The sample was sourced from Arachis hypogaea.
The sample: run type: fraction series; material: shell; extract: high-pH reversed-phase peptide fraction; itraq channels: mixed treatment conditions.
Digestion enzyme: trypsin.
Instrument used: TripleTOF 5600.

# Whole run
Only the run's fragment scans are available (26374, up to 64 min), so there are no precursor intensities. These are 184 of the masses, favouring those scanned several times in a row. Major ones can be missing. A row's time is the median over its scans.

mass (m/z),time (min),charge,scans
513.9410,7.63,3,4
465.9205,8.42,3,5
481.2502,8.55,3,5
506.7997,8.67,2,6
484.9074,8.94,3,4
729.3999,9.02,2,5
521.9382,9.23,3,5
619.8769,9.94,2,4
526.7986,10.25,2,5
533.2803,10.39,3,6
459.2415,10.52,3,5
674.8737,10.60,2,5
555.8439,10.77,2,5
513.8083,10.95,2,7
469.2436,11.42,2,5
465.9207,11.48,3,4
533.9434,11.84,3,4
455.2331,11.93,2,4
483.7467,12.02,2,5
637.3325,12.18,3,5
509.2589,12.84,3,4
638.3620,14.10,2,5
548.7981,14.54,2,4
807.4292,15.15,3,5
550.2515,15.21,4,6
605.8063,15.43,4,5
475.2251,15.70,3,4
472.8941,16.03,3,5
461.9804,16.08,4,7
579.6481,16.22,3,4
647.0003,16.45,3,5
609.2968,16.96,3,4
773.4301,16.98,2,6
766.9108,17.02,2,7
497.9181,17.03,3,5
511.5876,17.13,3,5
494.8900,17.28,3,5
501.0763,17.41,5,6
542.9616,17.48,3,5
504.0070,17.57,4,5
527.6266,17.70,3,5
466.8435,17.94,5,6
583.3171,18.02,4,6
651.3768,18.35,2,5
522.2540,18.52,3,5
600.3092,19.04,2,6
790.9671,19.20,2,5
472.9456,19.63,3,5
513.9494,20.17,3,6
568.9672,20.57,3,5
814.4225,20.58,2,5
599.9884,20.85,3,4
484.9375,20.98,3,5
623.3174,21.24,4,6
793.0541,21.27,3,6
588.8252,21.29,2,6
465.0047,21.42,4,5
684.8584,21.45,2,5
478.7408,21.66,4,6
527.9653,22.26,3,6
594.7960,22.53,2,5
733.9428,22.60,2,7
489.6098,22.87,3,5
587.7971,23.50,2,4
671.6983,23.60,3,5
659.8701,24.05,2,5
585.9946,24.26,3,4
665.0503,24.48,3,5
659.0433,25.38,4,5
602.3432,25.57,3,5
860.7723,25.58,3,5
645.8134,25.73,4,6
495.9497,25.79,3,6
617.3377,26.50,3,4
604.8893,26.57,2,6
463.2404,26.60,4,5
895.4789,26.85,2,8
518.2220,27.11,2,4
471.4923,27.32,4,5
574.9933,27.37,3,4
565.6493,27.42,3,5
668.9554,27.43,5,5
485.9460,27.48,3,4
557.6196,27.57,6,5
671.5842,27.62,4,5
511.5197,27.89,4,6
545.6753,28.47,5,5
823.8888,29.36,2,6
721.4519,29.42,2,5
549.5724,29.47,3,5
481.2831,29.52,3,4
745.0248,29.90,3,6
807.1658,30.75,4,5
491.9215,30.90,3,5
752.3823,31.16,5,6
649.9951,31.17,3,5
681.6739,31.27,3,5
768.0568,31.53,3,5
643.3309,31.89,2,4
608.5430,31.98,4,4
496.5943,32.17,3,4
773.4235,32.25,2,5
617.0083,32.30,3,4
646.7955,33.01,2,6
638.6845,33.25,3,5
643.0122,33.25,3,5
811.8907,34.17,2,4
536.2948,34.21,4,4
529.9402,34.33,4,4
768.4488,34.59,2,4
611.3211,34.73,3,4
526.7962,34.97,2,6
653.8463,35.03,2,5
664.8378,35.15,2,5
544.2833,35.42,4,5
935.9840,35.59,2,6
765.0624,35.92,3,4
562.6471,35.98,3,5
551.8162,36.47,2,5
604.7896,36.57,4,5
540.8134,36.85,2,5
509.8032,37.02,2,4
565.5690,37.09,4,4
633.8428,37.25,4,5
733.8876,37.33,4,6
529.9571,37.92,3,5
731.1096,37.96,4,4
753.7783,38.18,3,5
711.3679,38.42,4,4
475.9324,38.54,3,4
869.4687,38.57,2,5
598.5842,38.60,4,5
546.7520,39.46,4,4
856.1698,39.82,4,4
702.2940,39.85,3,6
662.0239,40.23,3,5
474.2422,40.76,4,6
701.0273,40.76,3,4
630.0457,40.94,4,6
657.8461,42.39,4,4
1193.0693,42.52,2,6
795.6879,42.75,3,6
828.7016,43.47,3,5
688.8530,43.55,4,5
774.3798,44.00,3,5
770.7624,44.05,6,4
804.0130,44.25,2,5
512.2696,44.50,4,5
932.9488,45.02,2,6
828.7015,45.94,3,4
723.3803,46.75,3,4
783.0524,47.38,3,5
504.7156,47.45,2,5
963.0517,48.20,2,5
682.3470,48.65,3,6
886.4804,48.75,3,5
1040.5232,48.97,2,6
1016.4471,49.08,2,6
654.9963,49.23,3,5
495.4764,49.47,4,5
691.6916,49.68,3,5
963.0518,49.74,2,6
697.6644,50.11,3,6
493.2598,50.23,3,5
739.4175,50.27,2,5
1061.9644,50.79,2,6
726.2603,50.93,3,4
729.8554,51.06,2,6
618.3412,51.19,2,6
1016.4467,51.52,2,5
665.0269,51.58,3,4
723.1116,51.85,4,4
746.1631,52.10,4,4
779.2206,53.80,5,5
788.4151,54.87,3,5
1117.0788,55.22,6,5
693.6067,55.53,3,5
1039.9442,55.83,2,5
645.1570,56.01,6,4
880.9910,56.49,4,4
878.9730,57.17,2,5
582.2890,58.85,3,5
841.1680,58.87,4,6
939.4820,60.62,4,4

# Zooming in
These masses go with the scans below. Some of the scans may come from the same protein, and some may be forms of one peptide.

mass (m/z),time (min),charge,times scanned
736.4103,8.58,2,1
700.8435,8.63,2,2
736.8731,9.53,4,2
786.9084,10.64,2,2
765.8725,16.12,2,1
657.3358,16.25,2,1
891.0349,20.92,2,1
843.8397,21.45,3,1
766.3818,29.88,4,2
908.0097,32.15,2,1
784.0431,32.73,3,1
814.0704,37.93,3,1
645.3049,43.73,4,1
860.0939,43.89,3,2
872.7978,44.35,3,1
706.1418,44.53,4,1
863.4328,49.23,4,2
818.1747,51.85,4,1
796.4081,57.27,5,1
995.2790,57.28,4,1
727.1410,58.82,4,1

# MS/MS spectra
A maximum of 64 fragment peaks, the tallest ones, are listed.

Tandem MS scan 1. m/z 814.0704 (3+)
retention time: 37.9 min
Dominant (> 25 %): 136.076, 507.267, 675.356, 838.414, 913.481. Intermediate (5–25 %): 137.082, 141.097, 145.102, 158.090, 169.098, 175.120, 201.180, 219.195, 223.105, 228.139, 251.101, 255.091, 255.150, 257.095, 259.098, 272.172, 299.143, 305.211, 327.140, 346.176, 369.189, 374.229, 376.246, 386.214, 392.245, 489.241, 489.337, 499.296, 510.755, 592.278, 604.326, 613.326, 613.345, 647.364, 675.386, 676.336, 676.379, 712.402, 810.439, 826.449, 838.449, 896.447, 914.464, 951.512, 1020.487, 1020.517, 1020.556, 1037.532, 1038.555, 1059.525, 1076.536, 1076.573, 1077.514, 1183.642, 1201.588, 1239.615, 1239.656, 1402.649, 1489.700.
Candidate: (itraq8)-SDPAYLSYYYSNVNLNPR, very strong
Protein: PUM-HD domain-containing protein (Ahy_B08g094222, A0A444Y875)
What each peak is: {"Y immonium": 136.076, "y1-NH3": 158.090, "int PA": 169.098, "y1": 175.120, "int SY-CO": 223.105, "int SY": 251.101, "y2": 272.172, "cleaved tag": 305.211, "y3-NH3": 369.189, "y3": 386.214, "b1": 392.245, "y4": 499.296, "b2": 507.267, "b3": 604.326, "y5": 613.345, "a4": 647.364, "b4": 675.356, "y6": 712.402, "y7": 826.449, "b5": 838.414, "y8-NH3": 896.447, "y8": 913.481, "b6": 951.512, "b7-H2O": 1020.517, "b7": 1038.555, "y9-NH3": 1059.525, "y9": 1076.536, "b8": 1201.588, "y10": 1239.615, "y11": 1402.649, "y12": 1489.700}

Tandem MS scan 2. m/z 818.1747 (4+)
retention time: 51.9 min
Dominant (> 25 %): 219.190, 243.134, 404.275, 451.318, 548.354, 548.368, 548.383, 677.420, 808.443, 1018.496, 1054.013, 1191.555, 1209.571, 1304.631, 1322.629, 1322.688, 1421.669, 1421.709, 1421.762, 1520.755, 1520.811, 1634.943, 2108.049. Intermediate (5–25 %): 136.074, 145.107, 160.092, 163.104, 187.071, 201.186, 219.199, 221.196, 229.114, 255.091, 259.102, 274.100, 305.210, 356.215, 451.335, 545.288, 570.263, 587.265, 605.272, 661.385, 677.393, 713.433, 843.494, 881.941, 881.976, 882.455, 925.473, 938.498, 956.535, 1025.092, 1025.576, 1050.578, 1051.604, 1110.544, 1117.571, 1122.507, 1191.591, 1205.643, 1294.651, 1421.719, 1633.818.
Candidate: (itraq8)-RTQDSDDSLVVLESGEALLEMEPK(itraq8), very strong
Protein: Isomerase (Ahy_A02g005207, A0A445E614)
What each peak is: {"int ESG": 274.100, "cleaved tag": 305.210, "int LLE": 356.215, "y1": 451.318, "y2": 548.368, "y3": 677.420, "y4": 808.443, "b13²⁺": 881.976, "b14²⁺": 925.473, "b16²⁺": 1018.496, "y6": 1050.578, "b17²⁺": 1054.013, "b8-H2O": 1191.555, "b8": 1209.571, "a9": 1294.651, "b9-H2O": 1304.631, "b9": 1322.629, "b10": 1421.719, "b11": 1520.811}

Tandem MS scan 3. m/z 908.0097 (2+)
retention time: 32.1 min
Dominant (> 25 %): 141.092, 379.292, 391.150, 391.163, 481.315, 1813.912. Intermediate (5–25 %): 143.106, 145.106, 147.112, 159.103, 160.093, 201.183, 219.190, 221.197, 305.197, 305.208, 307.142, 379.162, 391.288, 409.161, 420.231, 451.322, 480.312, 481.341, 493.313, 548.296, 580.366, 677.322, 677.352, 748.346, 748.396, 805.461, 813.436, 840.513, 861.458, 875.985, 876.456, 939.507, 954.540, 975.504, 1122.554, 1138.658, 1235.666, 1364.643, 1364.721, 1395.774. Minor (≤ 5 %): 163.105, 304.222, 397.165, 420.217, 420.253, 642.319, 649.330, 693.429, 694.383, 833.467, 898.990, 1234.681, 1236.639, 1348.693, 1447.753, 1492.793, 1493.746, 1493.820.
Candidate: (itraq8)-DQEAINFLEK(itraq8), strong
Protein: Proteasome subunit alpha type (Ahy_A01g004655, A0A445ANY1)
What each peak is: {"y1": 451.322, "b2": 548.296, "y2": 580.366, "b3": 677.352, "a5": 833.467, "y4": 840.513, "b5": 861.458, "precursor-H2O²⁺": 898.990, "y5": 954.540, "b6": 975.504, "b7": 1122.554, "y7": 1138.658, "b8": 1235.666, "b9": 1364.721, "y9": 1395.774}

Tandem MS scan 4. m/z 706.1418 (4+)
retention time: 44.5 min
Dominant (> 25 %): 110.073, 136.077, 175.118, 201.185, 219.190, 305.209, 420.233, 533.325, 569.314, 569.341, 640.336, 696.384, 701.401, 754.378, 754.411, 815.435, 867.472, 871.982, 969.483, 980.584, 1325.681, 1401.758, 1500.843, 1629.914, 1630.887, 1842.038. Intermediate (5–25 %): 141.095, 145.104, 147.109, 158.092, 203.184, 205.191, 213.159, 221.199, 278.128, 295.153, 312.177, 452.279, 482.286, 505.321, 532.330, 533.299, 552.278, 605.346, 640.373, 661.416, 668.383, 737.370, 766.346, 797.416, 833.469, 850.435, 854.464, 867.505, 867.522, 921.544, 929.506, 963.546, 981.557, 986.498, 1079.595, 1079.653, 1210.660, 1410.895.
Candidate: (itraq8)-DIYTGDK(itraq8)VEIVILNASGIHR, very strong
Protein: Proteasome subunit beta (Ahy_A02g006243, A0A445E9A2)
What each peak is: {"H immonium": 110.073, "Y immonium": 136.077, "y1-NH3": 158.092, "y1": 175.118, "int IV": 213.159, "y2-NH3": 295.153, "cleaved tag": 305.209, "y2": 312.177, "b1": 420.233, "y4": 482.286, "a2": 505.321, "b2": 533.325, "y5-NH3": 552.278, "y5": 569.314, "int K(itraq8)VE": 661.416, "a3": 668.383, "b3": 696.384, "b7²⁺": 701.401, "y7-NH3": 737.370, "b9²⁺": 815.435, "b5": 854.464, "y8": 867.472, "b10²⁺": 871.982, "b11²⁺": 921.544, "y9-NH3": 963.546, "b6": 969.483, "y10": 1079.653, "b7": 1401.758, "b8": 1500.843, "b9": 1629.914, "b11": 1842.038}

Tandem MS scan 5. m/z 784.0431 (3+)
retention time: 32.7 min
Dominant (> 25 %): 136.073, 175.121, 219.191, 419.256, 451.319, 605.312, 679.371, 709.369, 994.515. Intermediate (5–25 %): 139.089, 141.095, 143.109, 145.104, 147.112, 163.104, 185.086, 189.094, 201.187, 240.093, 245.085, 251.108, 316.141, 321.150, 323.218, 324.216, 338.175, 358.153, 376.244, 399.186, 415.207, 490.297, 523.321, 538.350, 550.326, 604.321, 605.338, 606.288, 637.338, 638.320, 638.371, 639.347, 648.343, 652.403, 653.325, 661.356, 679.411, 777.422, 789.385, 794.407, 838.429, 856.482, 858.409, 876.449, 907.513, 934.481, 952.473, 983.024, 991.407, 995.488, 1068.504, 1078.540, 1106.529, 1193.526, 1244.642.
Candidate: (itraq8)-NADPSSTESYSLDEIVYR, very strong
Protein: threonine synthase (Ahy_B08g094345, A0A444Y8N8)
What each peak is: {"Y immonium": 136.073, "y1": 175.121, "y2-NH3": 321.150, "b1": 419.256, "b2": 490.297, "y4": 550.326, "b3": 605.312, "y5-H2O": 661.356, "y5": 679.371, "y6": 794.407, "b6-H2O": 858.409, "b6": 876.449, "y8": 994.515, "a8": 1078.540, "b8": 1106.529}

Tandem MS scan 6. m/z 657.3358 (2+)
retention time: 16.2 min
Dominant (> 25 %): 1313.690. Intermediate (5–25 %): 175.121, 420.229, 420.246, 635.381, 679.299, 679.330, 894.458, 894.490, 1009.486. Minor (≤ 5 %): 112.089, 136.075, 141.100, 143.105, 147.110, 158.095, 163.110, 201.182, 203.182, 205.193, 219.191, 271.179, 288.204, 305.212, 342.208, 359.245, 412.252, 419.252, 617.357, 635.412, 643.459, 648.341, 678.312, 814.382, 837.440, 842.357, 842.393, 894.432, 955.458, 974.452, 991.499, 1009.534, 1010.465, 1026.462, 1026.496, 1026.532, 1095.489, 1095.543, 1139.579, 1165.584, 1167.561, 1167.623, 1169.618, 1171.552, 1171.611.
Candidate: (itraq8)-DGSDYIALR, very strong
Protein: 20 kDa chaperonin, chloroplastic (Ahy_A03g010753, A0A445DND4)
What each peak is: {"Y immonium": 136.075, "y1-NH3": 158.095, "y1": 175.121, "y2-NH3": 271.179, "y2": 288.204, "cleaved tag": 305.212, "y3-NH3": 342.208, "y3": 359.245, "b1": 420.246, "y5": 635.381, "precursor-H2O²⁺": 648.341, "b4": 679.330, "a5": 814.382, "y7": 837.440, "b5": 842.393, "y8": 894.458, "b6": 955.458, "b7": 1026.496, "b8": 1139.579, "precursor": 1313.690}

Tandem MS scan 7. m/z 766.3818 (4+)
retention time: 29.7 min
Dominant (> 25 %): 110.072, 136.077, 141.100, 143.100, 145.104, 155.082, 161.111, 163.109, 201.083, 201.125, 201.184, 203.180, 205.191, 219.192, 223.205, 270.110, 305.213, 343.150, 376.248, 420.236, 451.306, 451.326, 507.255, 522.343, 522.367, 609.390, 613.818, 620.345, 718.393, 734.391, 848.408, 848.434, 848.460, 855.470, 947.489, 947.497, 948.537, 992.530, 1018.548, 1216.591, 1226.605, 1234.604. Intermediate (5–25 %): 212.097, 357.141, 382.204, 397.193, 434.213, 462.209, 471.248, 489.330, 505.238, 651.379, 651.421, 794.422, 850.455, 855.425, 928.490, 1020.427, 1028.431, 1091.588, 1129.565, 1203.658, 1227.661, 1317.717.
Candidate: (itraq8)-DSLGGNVAESLEATSTPSNYNEAK(itraq8), strong
Protein: Uncharacterized protein (Ahy_B06g083261, A0A444YPI8)
What each peak is: {"Y immonium": 136.077, "b1": 420.236, "y1": 451.306, "y2": 522.343, "y8²⁺": 613.818, "b3": 620.345, "y3": 651.379, "b5": 734.391, "b6": 848.434, "y5": 928.490, "b7": 947.497, "b8": 1018.548, "y7": 1129.565, "b10-H2O": 1216.591, "y8": 1226.605, "b10": 1234.604}

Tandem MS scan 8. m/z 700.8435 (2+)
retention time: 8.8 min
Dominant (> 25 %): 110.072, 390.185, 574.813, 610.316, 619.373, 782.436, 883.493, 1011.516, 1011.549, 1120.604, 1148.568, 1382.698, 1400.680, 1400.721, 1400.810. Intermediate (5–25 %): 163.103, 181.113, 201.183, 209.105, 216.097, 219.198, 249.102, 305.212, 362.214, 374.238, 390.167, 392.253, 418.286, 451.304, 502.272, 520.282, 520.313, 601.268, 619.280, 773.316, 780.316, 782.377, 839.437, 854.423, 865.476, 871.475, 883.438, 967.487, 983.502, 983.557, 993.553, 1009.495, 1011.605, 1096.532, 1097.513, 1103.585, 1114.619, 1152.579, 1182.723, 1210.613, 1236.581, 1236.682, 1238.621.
Candidate: (itraq8)-SQVYTQHAY, very strong
Protein: Proteasome subunit alpha type (Ahy_A01g004655, A0A445ANY1)
What each peak is: {"H immonium": 110.072, "cleaved tag": 305.212, "y3": 390.185, "b1": 392.253, "b2": 520.313, "b7²⁺": 574.813, "y5-H2O": 601.268, "b8²⁺": 610.316, "y5": 619.280, "b3": 619.373, "b4": 782.436, "b5-H2O": 865.476, "b5": 883.493, "a6": 983.557, "b6-H2O": 993.553, "y8": 1009.495, "b6": 1011.549, "precursor": 1400.721}

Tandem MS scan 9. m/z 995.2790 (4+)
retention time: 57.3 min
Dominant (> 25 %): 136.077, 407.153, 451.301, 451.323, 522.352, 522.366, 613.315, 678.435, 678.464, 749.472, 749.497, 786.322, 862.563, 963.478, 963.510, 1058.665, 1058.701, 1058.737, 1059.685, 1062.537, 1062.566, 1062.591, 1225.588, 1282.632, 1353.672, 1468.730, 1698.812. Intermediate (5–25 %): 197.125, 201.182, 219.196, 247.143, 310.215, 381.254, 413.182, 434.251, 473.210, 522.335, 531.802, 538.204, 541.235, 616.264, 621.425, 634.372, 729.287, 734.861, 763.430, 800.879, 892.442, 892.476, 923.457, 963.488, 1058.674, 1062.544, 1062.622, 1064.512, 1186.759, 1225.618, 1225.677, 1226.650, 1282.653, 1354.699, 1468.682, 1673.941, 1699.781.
Candidate: (itraq8)-ESIEEAVYGADMVFVTAGMGGGTGTGGAPVIAGVAK(itraq8), very strong
Protein: Uncharacterized protein (Ahy_B06g083261, A0A444YPI8)
What each peak is: {"Y immonium": 136.077, "int YGAD": 407.153, "b1": 434.251, "y1": 451.323, "y2": 522.352, "y3": 621.425, "b3": 634.372, "y4": 678.435, "y5": 749.472, "y6": 862.563, "b5": 892.442, "b6": 963.488, "y8": 1058.674, "b7": 1062.566, "y10": 1186.759, "b8": 1225.618, "b9": 1282.653, "b10": 1353.672, "b11": 1468.730, "y17": 1673.941, "b13": 1698.812}

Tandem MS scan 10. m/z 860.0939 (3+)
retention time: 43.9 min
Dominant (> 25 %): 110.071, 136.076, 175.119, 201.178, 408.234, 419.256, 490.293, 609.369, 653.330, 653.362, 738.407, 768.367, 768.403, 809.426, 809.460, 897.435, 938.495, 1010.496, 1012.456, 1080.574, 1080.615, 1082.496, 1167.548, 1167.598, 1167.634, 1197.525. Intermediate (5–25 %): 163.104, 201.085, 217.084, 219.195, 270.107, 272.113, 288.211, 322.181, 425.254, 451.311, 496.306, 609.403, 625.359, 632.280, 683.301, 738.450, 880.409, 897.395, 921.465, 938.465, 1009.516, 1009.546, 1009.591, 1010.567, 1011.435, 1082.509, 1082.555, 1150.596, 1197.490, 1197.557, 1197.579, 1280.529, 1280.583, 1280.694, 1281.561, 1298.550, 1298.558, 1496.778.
Candidate: (itraq8)-NAYDENADTISAAEAELAHLR, very strong
Protein: PUM-HD domain-containing protein (Ahy_B08g094222, A0A444Y875)
What each peak is: {"H immonium": 110.071, "Y immonium": 136.076, "y1": 175.119, "int AE": 201.085, "y3-NH3": 408.234, "b1": 419.256, "y3": 425.254, "b2": 490.293, "y4": 496.306, "a3": 625.359, "b3": 653.362, "y7": 809.460, "b5-NH3": 880.409, "b5": 897.435, "y8-NH3": 921.465, "y8": 938.495, "y9": 1009.546, "y10": 1080.574, "b7": 1082.509, "y11-NH3": 1150.596, "y11": 1167.598, "b8": 1197.525, "b9-H2O": 1280.583, "y12": 1280.694, "b9-NH3": 1281.561, "b9": 1298.558, "y14": 1496.778}

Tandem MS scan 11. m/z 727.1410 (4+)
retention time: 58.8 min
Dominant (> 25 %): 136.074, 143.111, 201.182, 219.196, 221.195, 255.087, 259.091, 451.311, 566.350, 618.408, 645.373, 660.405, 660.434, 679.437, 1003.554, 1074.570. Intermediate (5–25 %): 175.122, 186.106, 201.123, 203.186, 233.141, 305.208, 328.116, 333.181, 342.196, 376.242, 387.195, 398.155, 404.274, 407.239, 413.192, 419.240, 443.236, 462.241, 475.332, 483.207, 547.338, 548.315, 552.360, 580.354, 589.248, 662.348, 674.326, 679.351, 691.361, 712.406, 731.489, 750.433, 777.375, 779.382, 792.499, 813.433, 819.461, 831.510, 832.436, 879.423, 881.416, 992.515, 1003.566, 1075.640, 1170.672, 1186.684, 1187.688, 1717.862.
Candidate: (itraq8)-ELIASNAALTFGEYSEILLDK(itraq8), strong
Protein: Fe2OG dioxygenase domain-containing protein (Ahy_B03g067461, A0A445A6Z1)
What each peak is: {"Y immonium": 136.074, "y1": 451.311, "b2": 547.338, "y2": 566.350, "b3": 660.434, "y3": 679.437, "y4": 792.499, "b7": 1003.566, "b9-NH3": 1170.672, "b9": 1187.688}

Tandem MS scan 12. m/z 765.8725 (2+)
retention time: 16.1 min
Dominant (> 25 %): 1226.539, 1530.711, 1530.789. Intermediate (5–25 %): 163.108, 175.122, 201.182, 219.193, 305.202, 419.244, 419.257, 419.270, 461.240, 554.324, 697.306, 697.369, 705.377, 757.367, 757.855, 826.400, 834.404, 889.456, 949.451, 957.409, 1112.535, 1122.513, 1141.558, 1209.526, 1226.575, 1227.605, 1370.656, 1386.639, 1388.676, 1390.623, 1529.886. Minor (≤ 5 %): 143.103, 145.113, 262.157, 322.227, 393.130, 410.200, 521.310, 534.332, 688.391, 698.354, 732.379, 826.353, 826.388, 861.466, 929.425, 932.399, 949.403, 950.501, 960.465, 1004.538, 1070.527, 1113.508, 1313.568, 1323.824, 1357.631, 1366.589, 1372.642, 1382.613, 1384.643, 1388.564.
Candidate: (itraq8)-NYDEMLAQSR, strong
Protein: ATP-dependent Clp protease proteolytic subunit (Ahy_B09g100010, A0A444XVG1)
What each peak is: {"y1": 175.122, "y2": 262.157, "b1": 419.257, "y4": 461.240, "a2": 554.324, "y6": 705.377, "precursor-NH3²⁺": 757.367, "b4": 826.388, "y7": 834.404, "y8-NH3": 932.399, "y8": 949.451, "b6": 1070.527, "b7": 1141.558}

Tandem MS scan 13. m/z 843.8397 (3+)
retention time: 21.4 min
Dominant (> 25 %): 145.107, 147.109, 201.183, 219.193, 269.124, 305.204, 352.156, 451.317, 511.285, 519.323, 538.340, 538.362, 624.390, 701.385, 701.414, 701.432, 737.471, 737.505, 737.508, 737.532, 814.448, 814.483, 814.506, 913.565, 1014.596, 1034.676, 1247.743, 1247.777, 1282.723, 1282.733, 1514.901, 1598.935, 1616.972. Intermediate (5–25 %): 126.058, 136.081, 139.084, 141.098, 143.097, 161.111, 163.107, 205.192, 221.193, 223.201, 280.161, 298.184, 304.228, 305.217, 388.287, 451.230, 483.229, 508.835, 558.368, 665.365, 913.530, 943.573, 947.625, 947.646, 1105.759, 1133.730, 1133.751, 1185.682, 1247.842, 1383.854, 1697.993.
Candidate: (itraq8)-K(itraq8)PLSVNPGNTVLYSK(itraq8), very strong
Protein: 20 kDa chaperonin, chloroplastic (Ahy_A03g010753, A0A445DND4)
What each peak is: {"int NPG": 269.124, "y1": 451.317, "b4-H2O²⁺": 508.835, "int PLSVN": 511.285, "y2": 538.340, "b5-H2O²⁺": 558.368, "b6²⁺": 624.390, "y3": 701.414, "b8²⁺": 701.432, "b1": 737.508, "y4": 814.506, "y5": 913.565, "b3": 947.646, "y6": 1014.596, "b4": 1034.676, "a5": 1105.759, "b5": 1133.751, "y8": 1185.682, "b6": 1247.777, "y9": 1282.733, "b8-H2O": 1383.854, "b10-H2O": 1598.935, "b10": 1616.972, "b11-H2O": 1697.993}

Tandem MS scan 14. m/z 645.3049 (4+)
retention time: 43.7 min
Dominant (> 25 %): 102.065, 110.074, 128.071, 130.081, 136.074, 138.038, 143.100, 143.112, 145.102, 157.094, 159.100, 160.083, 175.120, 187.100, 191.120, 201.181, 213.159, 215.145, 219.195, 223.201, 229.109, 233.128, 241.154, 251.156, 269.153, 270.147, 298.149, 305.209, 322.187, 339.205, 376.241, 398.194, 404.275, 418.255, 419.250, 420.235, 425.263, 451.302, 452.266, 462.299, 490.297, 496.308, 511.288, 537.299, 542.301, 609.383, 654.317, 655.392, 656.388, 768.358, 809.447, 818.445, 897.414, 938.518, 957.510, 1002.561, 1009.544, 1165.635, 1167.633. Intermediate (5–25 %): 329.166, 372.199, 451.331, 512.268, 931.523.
The same neutral mass as scan 10, at another charge and at about the same time. Recurring here: that scan's b1, b2, y1, y3, y4, y7 and y9.
Candidate: (itraq8)-NAYDENADTISAAEAELAHLR, very strong
Protein: PUM-HD domain-containing protein (Ahy_B08g094222, A0A444Y875)
What each peak is: {"H immonium": 110.074, "Y immonium": 136.074, "y1": 175.120, "int LAH": 322.187, "b1": 419.250, "y3": 425.263, "a2": 462.299, "b2": 490.297, "y4": 496.308, "y5": 609.383, "y7": 809.447, "b5": 897.414, "y8": 938.518, "y9": 1009.544, "y11": 1167.633}

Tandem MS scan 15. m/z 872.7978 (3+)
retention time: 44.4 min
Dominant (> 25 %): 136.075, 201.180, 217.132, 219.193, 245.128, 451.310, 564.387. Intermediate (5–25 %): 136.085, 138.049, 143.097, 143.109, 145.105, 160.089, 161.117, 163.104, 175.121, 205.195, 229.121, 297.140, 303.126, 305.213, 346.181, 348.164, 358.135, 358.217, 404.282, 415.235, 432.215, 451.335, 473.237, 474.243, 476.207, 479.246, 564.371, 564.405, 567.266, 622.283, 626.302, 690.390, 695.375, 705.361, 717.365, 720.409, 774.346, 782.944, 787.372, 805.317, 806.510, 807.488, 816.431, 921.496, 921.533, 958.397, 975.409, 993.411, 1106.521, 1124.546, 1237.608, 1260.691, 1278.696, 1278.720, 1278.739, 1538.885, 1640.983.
Candidate: VGYSSQGSGSTLITPFLDNQLK(itraq8), strong
Protein: Proteasome subunit beta (Ahy_A02g006243, A0A445E9A2)
What each peak is: {"Y immonium": 136.075, "cleaved tag": 305.213, "int DNQ": 358.135, "int PFLD": 473.237, "y2": 564.405, "b6": 622.283, "y9²⁺": 690.390, "y4": 806.510, "y5": 921.533, "b12-H2O": 1106.521, "b13": 1237.608, "y8": 1278.739}

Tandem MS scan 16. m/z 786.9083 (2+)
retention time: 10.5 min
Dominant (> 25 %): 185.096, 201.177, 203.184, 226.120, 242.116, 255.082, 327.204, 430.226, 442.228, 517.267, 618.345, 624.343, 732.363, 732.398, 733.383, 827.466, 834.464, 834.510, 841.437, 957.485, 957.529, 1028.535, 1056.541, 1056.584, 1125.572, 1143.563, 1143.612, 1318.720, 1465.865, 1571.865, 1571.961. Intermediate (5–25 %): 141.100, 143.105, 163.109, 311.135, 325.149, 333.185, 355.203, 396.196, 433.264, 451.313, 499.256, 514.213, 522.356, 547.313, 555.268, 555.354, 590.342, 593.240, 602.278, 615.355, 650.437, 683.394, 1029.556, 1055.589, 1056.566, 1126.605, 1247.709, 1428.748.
Candidate: (itraq8)-QGGANPQVSPSGLG, strong
Protein: ATP-dependent Clp protease proteolytic subunit (Ahy_B09g100010, A0A444XVG1)
What each peak is: {"y5": 430.226, "b1": 433.264, "y6-H2O": 499.256, "y6": 517.267, "b3": 547.313, "b4": 618.345, "b5": 732.398, "y9": 841.437, "b8": 1056.566, "b9": 1143.612}

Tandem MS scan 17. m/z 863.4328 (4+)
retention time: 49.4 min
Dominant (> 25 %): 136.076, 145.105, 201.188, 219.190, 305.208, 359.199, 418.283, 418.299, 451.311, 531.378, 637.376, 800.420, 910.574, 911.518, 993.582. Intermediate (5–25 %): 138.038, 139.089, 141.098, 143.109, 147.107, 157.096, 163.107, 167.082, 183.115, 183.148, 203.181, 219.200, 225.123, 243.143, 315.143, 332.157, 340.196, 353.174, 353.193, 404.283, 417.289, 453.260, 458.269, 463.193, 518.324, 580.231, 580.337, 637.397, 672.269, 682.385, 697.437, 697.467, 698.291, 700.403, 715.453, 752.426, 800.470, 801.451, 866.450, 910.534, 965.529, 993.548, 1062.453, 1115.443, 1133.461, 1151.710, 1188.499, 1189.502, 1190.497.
Candidate: (itraq8)-IIPSFMIQGGDFTHGNGMGGESIYGEK(itraq8), weak
Protein: Peptidyl-prolyl cis-trans isomerase (Ahy_A01g004413, A0A445EW07), if the peptide is right
What each peak is: {"Y immonium": 136.076, "cleaved tag": 305.208, "int PSF": 332.157, "b1": 418.299, "y1": 451.311, "b2": 531.378, "y3": 637.376, "b4-H2O": 697.467, "b4": 715.453, "b6": 993.582}

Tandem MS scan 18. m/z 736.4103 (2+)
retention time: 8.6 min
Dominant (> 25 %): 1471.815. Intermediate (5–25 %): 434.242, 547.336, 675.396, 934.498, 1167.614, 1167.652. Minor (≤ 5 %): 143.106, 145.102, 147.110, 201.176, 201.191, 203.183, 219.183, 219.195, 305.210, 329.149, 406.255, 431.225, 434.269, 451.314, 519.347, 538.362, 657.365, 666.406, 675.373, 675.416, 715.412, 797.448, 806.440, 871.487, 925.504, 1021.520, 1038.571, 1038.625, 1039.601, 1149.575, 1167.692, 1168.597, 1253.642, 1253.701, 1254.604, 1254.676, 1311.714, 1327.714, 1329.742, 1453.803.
Candidate: (itraq8)-ELQMQSK(itraq8), very strong
Protein: Xylose isomerase (Ahy_A03g013065, A0A445DUP5)
What each peak is: {"cleaved tag": 305.210, "a1": 406.255, "y1": 451.314, "a2": 519.347, "b2": 547.336, "y3": 666.406, "b3": 675.396, "y4": 797.448, "b4": 806.440, "y5": 925.504, "b5": 934.498, "b6": 1021.520, "y6": 1038.571}

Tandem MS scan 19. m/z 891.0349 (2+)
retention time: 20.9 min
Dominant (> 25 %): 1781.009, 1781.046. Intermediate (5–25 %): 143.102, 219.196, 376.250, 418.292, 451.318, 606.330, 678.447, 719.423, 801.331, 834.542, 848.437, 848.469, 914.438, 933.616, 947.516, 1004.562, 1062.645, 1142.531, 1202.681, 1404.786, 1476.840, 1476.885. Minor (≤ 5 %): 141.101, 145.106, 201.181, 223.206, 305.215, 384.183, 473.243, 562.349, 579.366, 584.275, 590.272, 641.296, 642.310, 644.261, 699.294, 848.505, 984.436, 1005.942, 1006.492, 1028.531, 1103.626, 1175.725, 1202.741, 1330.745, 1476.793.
Candidate: (itraq8)-ATEIEVGVVQK(itraq8), very strong
Protein: Proteasome subunit alpha type (Ahy_A01g004655, A0A445ANY1)
What each peak is: {"b1": 376.250, "y1": 451.318, "y2-NH3": 562.349, "y2": 579.366, "b3": 606.330, "y3": 678.447, "b4": 719.423, "y5": 834.542, "b5": 848.469, "y6": 933.616, "b7": 1004.562, "y7": 1062.645, "b8": 1103.626, "y8": 1175.725, "b9": 1202.681, "b10": 1330.745}

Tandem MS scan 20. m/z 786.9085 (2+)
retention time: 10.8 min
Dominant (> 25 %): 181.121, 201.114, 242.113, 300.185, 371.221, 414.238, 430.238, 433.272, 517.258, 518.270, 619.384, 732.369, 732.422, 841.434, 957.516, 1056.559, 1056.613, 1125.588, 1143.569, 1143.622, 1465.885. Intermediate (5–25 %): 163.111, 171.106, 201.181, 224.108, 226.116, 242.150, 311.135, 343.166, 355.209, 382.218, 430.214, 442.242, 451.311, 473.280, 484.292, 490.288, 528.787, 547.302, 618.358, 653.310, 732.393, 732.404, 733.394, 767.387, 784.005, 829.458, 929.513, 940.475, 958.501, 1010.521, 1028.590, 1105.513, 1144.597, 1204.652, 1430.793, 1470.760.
Same precursor as scan 16 and at about the same time. Recurring here: that scan's b1, b4, b5, b8, b9, y6 and y9.
Candidate: (itraq8)-QGGANPQVSPSGLG, very strong
Protein: ATP-dependent Clp protease proteolytic subunit (Ahy_B09g100010, A0A444XVG1)
What each peak is: {"int PSG": 242.113, "y5": 430.238, "b1": 433.272, "b2": 490.288, "y6": 517.258, "b4": 618.358, "b5": 732.393, "b6": 829.458, "y9": 841.434, "a7": 929.513, "b7-NH3": 940.475, "b7": 957.516, "b8": 1056.559, "b9-H2O": 1125.588, "b9": 1143.622}

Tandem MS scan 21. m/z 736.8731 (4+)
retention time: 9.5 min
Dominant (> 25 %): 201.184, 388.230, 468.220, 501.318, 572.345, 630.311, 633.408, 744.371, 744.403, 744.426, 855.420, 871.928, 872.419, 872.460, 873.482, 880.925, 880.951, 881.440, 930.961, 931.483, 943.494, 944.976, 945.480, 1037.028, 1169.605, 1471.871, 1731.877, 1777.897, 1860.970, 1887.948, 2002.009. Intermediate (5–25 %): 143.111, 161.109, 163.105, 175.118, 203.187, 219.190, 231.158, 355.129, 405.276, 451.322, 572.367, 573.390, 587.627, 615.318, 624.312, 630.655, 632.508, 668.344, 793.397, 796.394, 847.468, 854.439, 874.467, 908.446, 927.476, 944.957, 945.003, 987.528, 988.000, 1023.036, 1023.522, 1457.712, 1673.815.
Candidate: (itraq8)-RQEESEGRPTQASQLAQGDAIGVGR, strong
Protein: Uncharacterized protein (Ahy_B06g083261, A0A444YPI8)
What each peak is: {"y1": 175.118, "b1²⁺": 231.158, "y4": 388.230, "y5": 501.318, "y6": 572.345, "b13³⁺": 587.627, "b14³⁺": 630.311, "y8": 744.403, "b11-NH3²⁺": 793.397, "b4": 847.468, "y9-H2O": 854.439, "y9-NH3": 855.420, "b13-H2O²⁺": 871.928, "b13-NH3²⁺": 872.419, "y9": 872.460, "b13²⁺": 880.951, "y10": 943.494, "b14²⁺": 944.976, "b14²⁺ 13C": 945.480, "b16²⁺": 1037.028, "b10-NH3": 1457.712, "b15": 2002.009}

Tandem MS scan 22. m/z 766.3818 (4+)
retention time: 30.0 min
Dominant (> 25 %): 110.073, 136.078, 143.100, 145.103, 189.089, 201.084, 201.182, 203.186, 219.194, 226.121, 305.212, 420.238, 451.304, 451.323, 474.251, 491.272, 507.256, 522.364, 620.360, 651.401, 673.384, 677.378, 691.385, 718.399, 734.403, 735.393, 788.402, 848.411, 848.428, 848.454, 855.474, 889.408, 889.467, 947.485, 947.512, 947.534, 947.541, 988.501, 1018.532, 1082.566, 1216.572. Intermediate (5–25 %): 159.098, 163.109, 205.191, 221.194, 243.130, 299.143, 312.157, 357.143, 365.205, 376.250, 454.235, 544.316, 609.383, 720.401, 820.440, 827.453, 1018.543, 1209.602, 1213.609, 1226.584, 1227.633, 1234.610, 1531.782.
The same precursor as scan 7 and at about the same time. Shared peaks include that scan's b1, b3, b5, b7, b8 and b10.
Candidate: (itraq8)-DSLGGNVAESLEATSTPSNYNEAK(itraq8), strong
Protein: Uncharacterized protein (Ahy_B06g083261, A0A444YPI8)
What each peak is: {"Y immonium": 136.078, "cleaved tag": 305.212, "b1": 420.238, "y1": 451.323, "y2": 522.364, "b3": 620.360, "y3": 651.401, "b4": 677.378, "b5": 734.403, "b6": 848.454, "b7": 947.512, "b8": 1018.543, "y8-NH3": 1209.602, "y21-NH3²⁺": 1213.609, "b10": 1234.610, "precursor²⁺": 1531.782}

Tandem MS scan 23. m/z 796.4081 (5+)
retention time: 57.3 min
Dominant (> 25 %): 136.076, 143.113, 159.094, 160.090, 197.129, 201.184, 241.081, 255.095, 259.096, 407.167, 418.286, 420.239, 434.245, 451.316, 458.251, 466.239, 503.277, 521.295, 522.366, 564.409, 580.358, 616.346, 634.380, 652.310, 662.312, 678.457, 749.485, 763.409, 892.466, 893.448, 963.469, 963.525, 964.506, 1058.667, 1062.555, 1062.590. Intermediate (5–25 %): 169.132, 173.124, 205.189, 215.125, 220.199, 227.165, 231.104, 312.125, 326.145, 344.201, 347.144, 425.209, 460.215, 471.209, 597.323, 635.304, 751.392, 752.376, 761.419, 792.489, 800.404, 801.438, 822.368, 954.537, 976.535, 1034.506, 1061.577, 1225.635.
Same neutral mass as scan 9, at another charge and at about the same time. Recurring here: that scan's b3, b7, b8, y1, y5 and y8.
Candidate: (itraq8)-ESIEEAVYGADMVFVTAGMGGGTGTGGAPVIAGVAK(itraq8), strong
Protein: Uncharacterized protein (Ahy_B06g083261, A0A444YPI8)
What each peak is: {"Y immonium": 136.076, "y1": 451.316, "b2-H2O": 503.277, "b2": 521.295, "y2": 522.366, "b3": 634.380, "y4": 678.457, "y5": 749.485, "b4": 763.409, "b5": 892.466, "y8": 1058.667, "b7": 1062.555, "b8": 1225.635}

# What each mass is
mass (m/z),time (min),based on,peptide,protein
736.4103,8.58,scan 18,(itraq8)-ELQMQSK(itraq8),Xylose isomerase (A0A445DUP5)
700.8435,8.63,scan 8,(itraq8)-SQVYTQHAY,Proteasome subunit alpha type (A0A445ANY1)
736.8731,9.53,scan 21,(itraq8)-RQEESEGRPTQASQLAQGDAIGVGR,Uncharacterized protein (A0A444YPI8)
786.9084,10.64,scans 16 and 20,(itraq8)-QGGANPQVSPSGLG,ATP-dependent Clp protease proteolytic subunit (A0A444XVG1)
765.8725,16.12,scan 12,(itraq8)-NYDEMLAQSR,ATP-dependent Clp protease proteolytic subunit (A0A444XVG1)
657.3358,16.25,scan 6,(itraq8)-DGSDYIALR,"20 kDa chaperonin, chloroplastic (A0A445DND4)"
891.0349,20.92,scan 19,(itraq8)-ATEIEVGVVQK(itraq8),Proteasome subunit alpha type (A0A445ANY1)
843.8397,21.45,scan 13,(itraq8)-K(itraq8)PLSVNPGNTVLYSK(itraq8),"20 kDa chaperonin, chloroplastic (A0A445DND4)"
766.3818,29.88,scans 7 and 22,(itraq8)-DSLGGNVAESLEATSTPSNYNEAK(itraq8),Uncharacterized protein (A0A444YPI8)
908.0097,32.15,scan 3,(itraq8)-DQEAINFLEK(itraq8),Proteasome subunit alpha type (A0A445ANY1)
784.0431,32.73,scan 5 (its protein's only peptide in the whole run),(itraq8)-NADPSSTESYSLDEIVYR,threonine synthase (A0A444Y8N8) (rests on one peptide)
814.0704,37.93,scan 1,(itraq8)-SDPAYLSYYYSNVNLNPR,PUM-HD domain-containing protein (A0A444Y875)
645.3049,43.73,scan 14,(itraq8)-NAYDENADTISAAEAELAHLR,PUM-HD domain-containing protein (A0A444Y875)
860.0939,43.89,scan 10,(itraq8)-NAYDENADTISAAEAELAHLR,PUM-HD domain-containing protein (A0A444Y875)
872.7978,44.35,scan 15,VGYSSQGSGSTLITPFLDNQLK(itraq8),Proteasome subunit beta (A0A445E9A2)
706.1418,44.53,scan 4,(itraq8)-DIYTGDK(itraq8)VEIVILNASGIHR,Proteasome subunit beta (A0A445E9A2)
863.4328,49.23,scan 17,(itraq8)-IIPSFMIQGGDFTHGNGMGGESIYGEK(itraq8) (uncertain),"Peptidyl-prolyl cis-trans isomerase (A0A445EW07), if the peptide is right"
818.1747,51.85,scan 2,(itraq8)-RTQDSDDSLVVLESGEALLEMEPK(itraq8),Isomerase (A0A445E614)
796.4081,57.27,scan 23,(itraq8)-ESIEEAVYGADMVFVTAGMGGGTGTGGAPVIAGVAK(itraq8),Uncharacterized protein (A0A444YPI8)
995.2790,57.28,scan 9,(itraq8)-ESIEEAVYGADMVFVTAGMGGGTGTGGAPVIAGVAK(itraq8),Uncharacterized protein (A0A444YPI8)
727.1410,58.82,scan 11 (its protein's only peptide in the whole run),(itraq8)-ELIASNAALTFGEYSEILLDK(itraq8),Fe2OG dioxygenase domain-containing protein (A0A445A6Z1) (rests on one peptide)

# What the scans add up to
- Scans 1, 10 and 14: 2 peptides of PUM-HD domain-containing protein (Ahy_B08g094222, A0A444Y875). These scans cover residues 105-122 and 238-258 of its 1078 residues.
- Scans 3, 8 and 19: 3 peptides of Proteasome subunit alpha type (Ahy_A01g004655, A0A445ANY1). These scans cover residues 122-130, 172-181 and 212-222 of its 246 residues.
- Scans 4 and 15: 2 peptides of Proteasome subunit beta (Ahy_A02g006243, A0A445E9A2). These scans cover residues 139-160 and 196-215 of its 223 residues.
- Scans 6 and 13: 2 peptides of 20 kDa chaperonin, chloroplastic (Ahy_A03g010753, A0A445DND4). These scans cover residues 1151-1165 and 1175-1183 of its 1192 residues.
- Scans 7, 9, 21, 22 and 23: 3 peptides of Uncharacterized protein (Ahy_B06g083261, A0A444YPI8). These scans cover residues 96-119, 195-230 and 425-449 of its 477 residues.
- Scans 12, 16 and 20: 2 peptides of ATP-dependent Clp protease proteolytic subunit (Ahy_B09g100010, A0A444XVG1). These scans cover residues 359-368 and 373-386 of its 386 residues.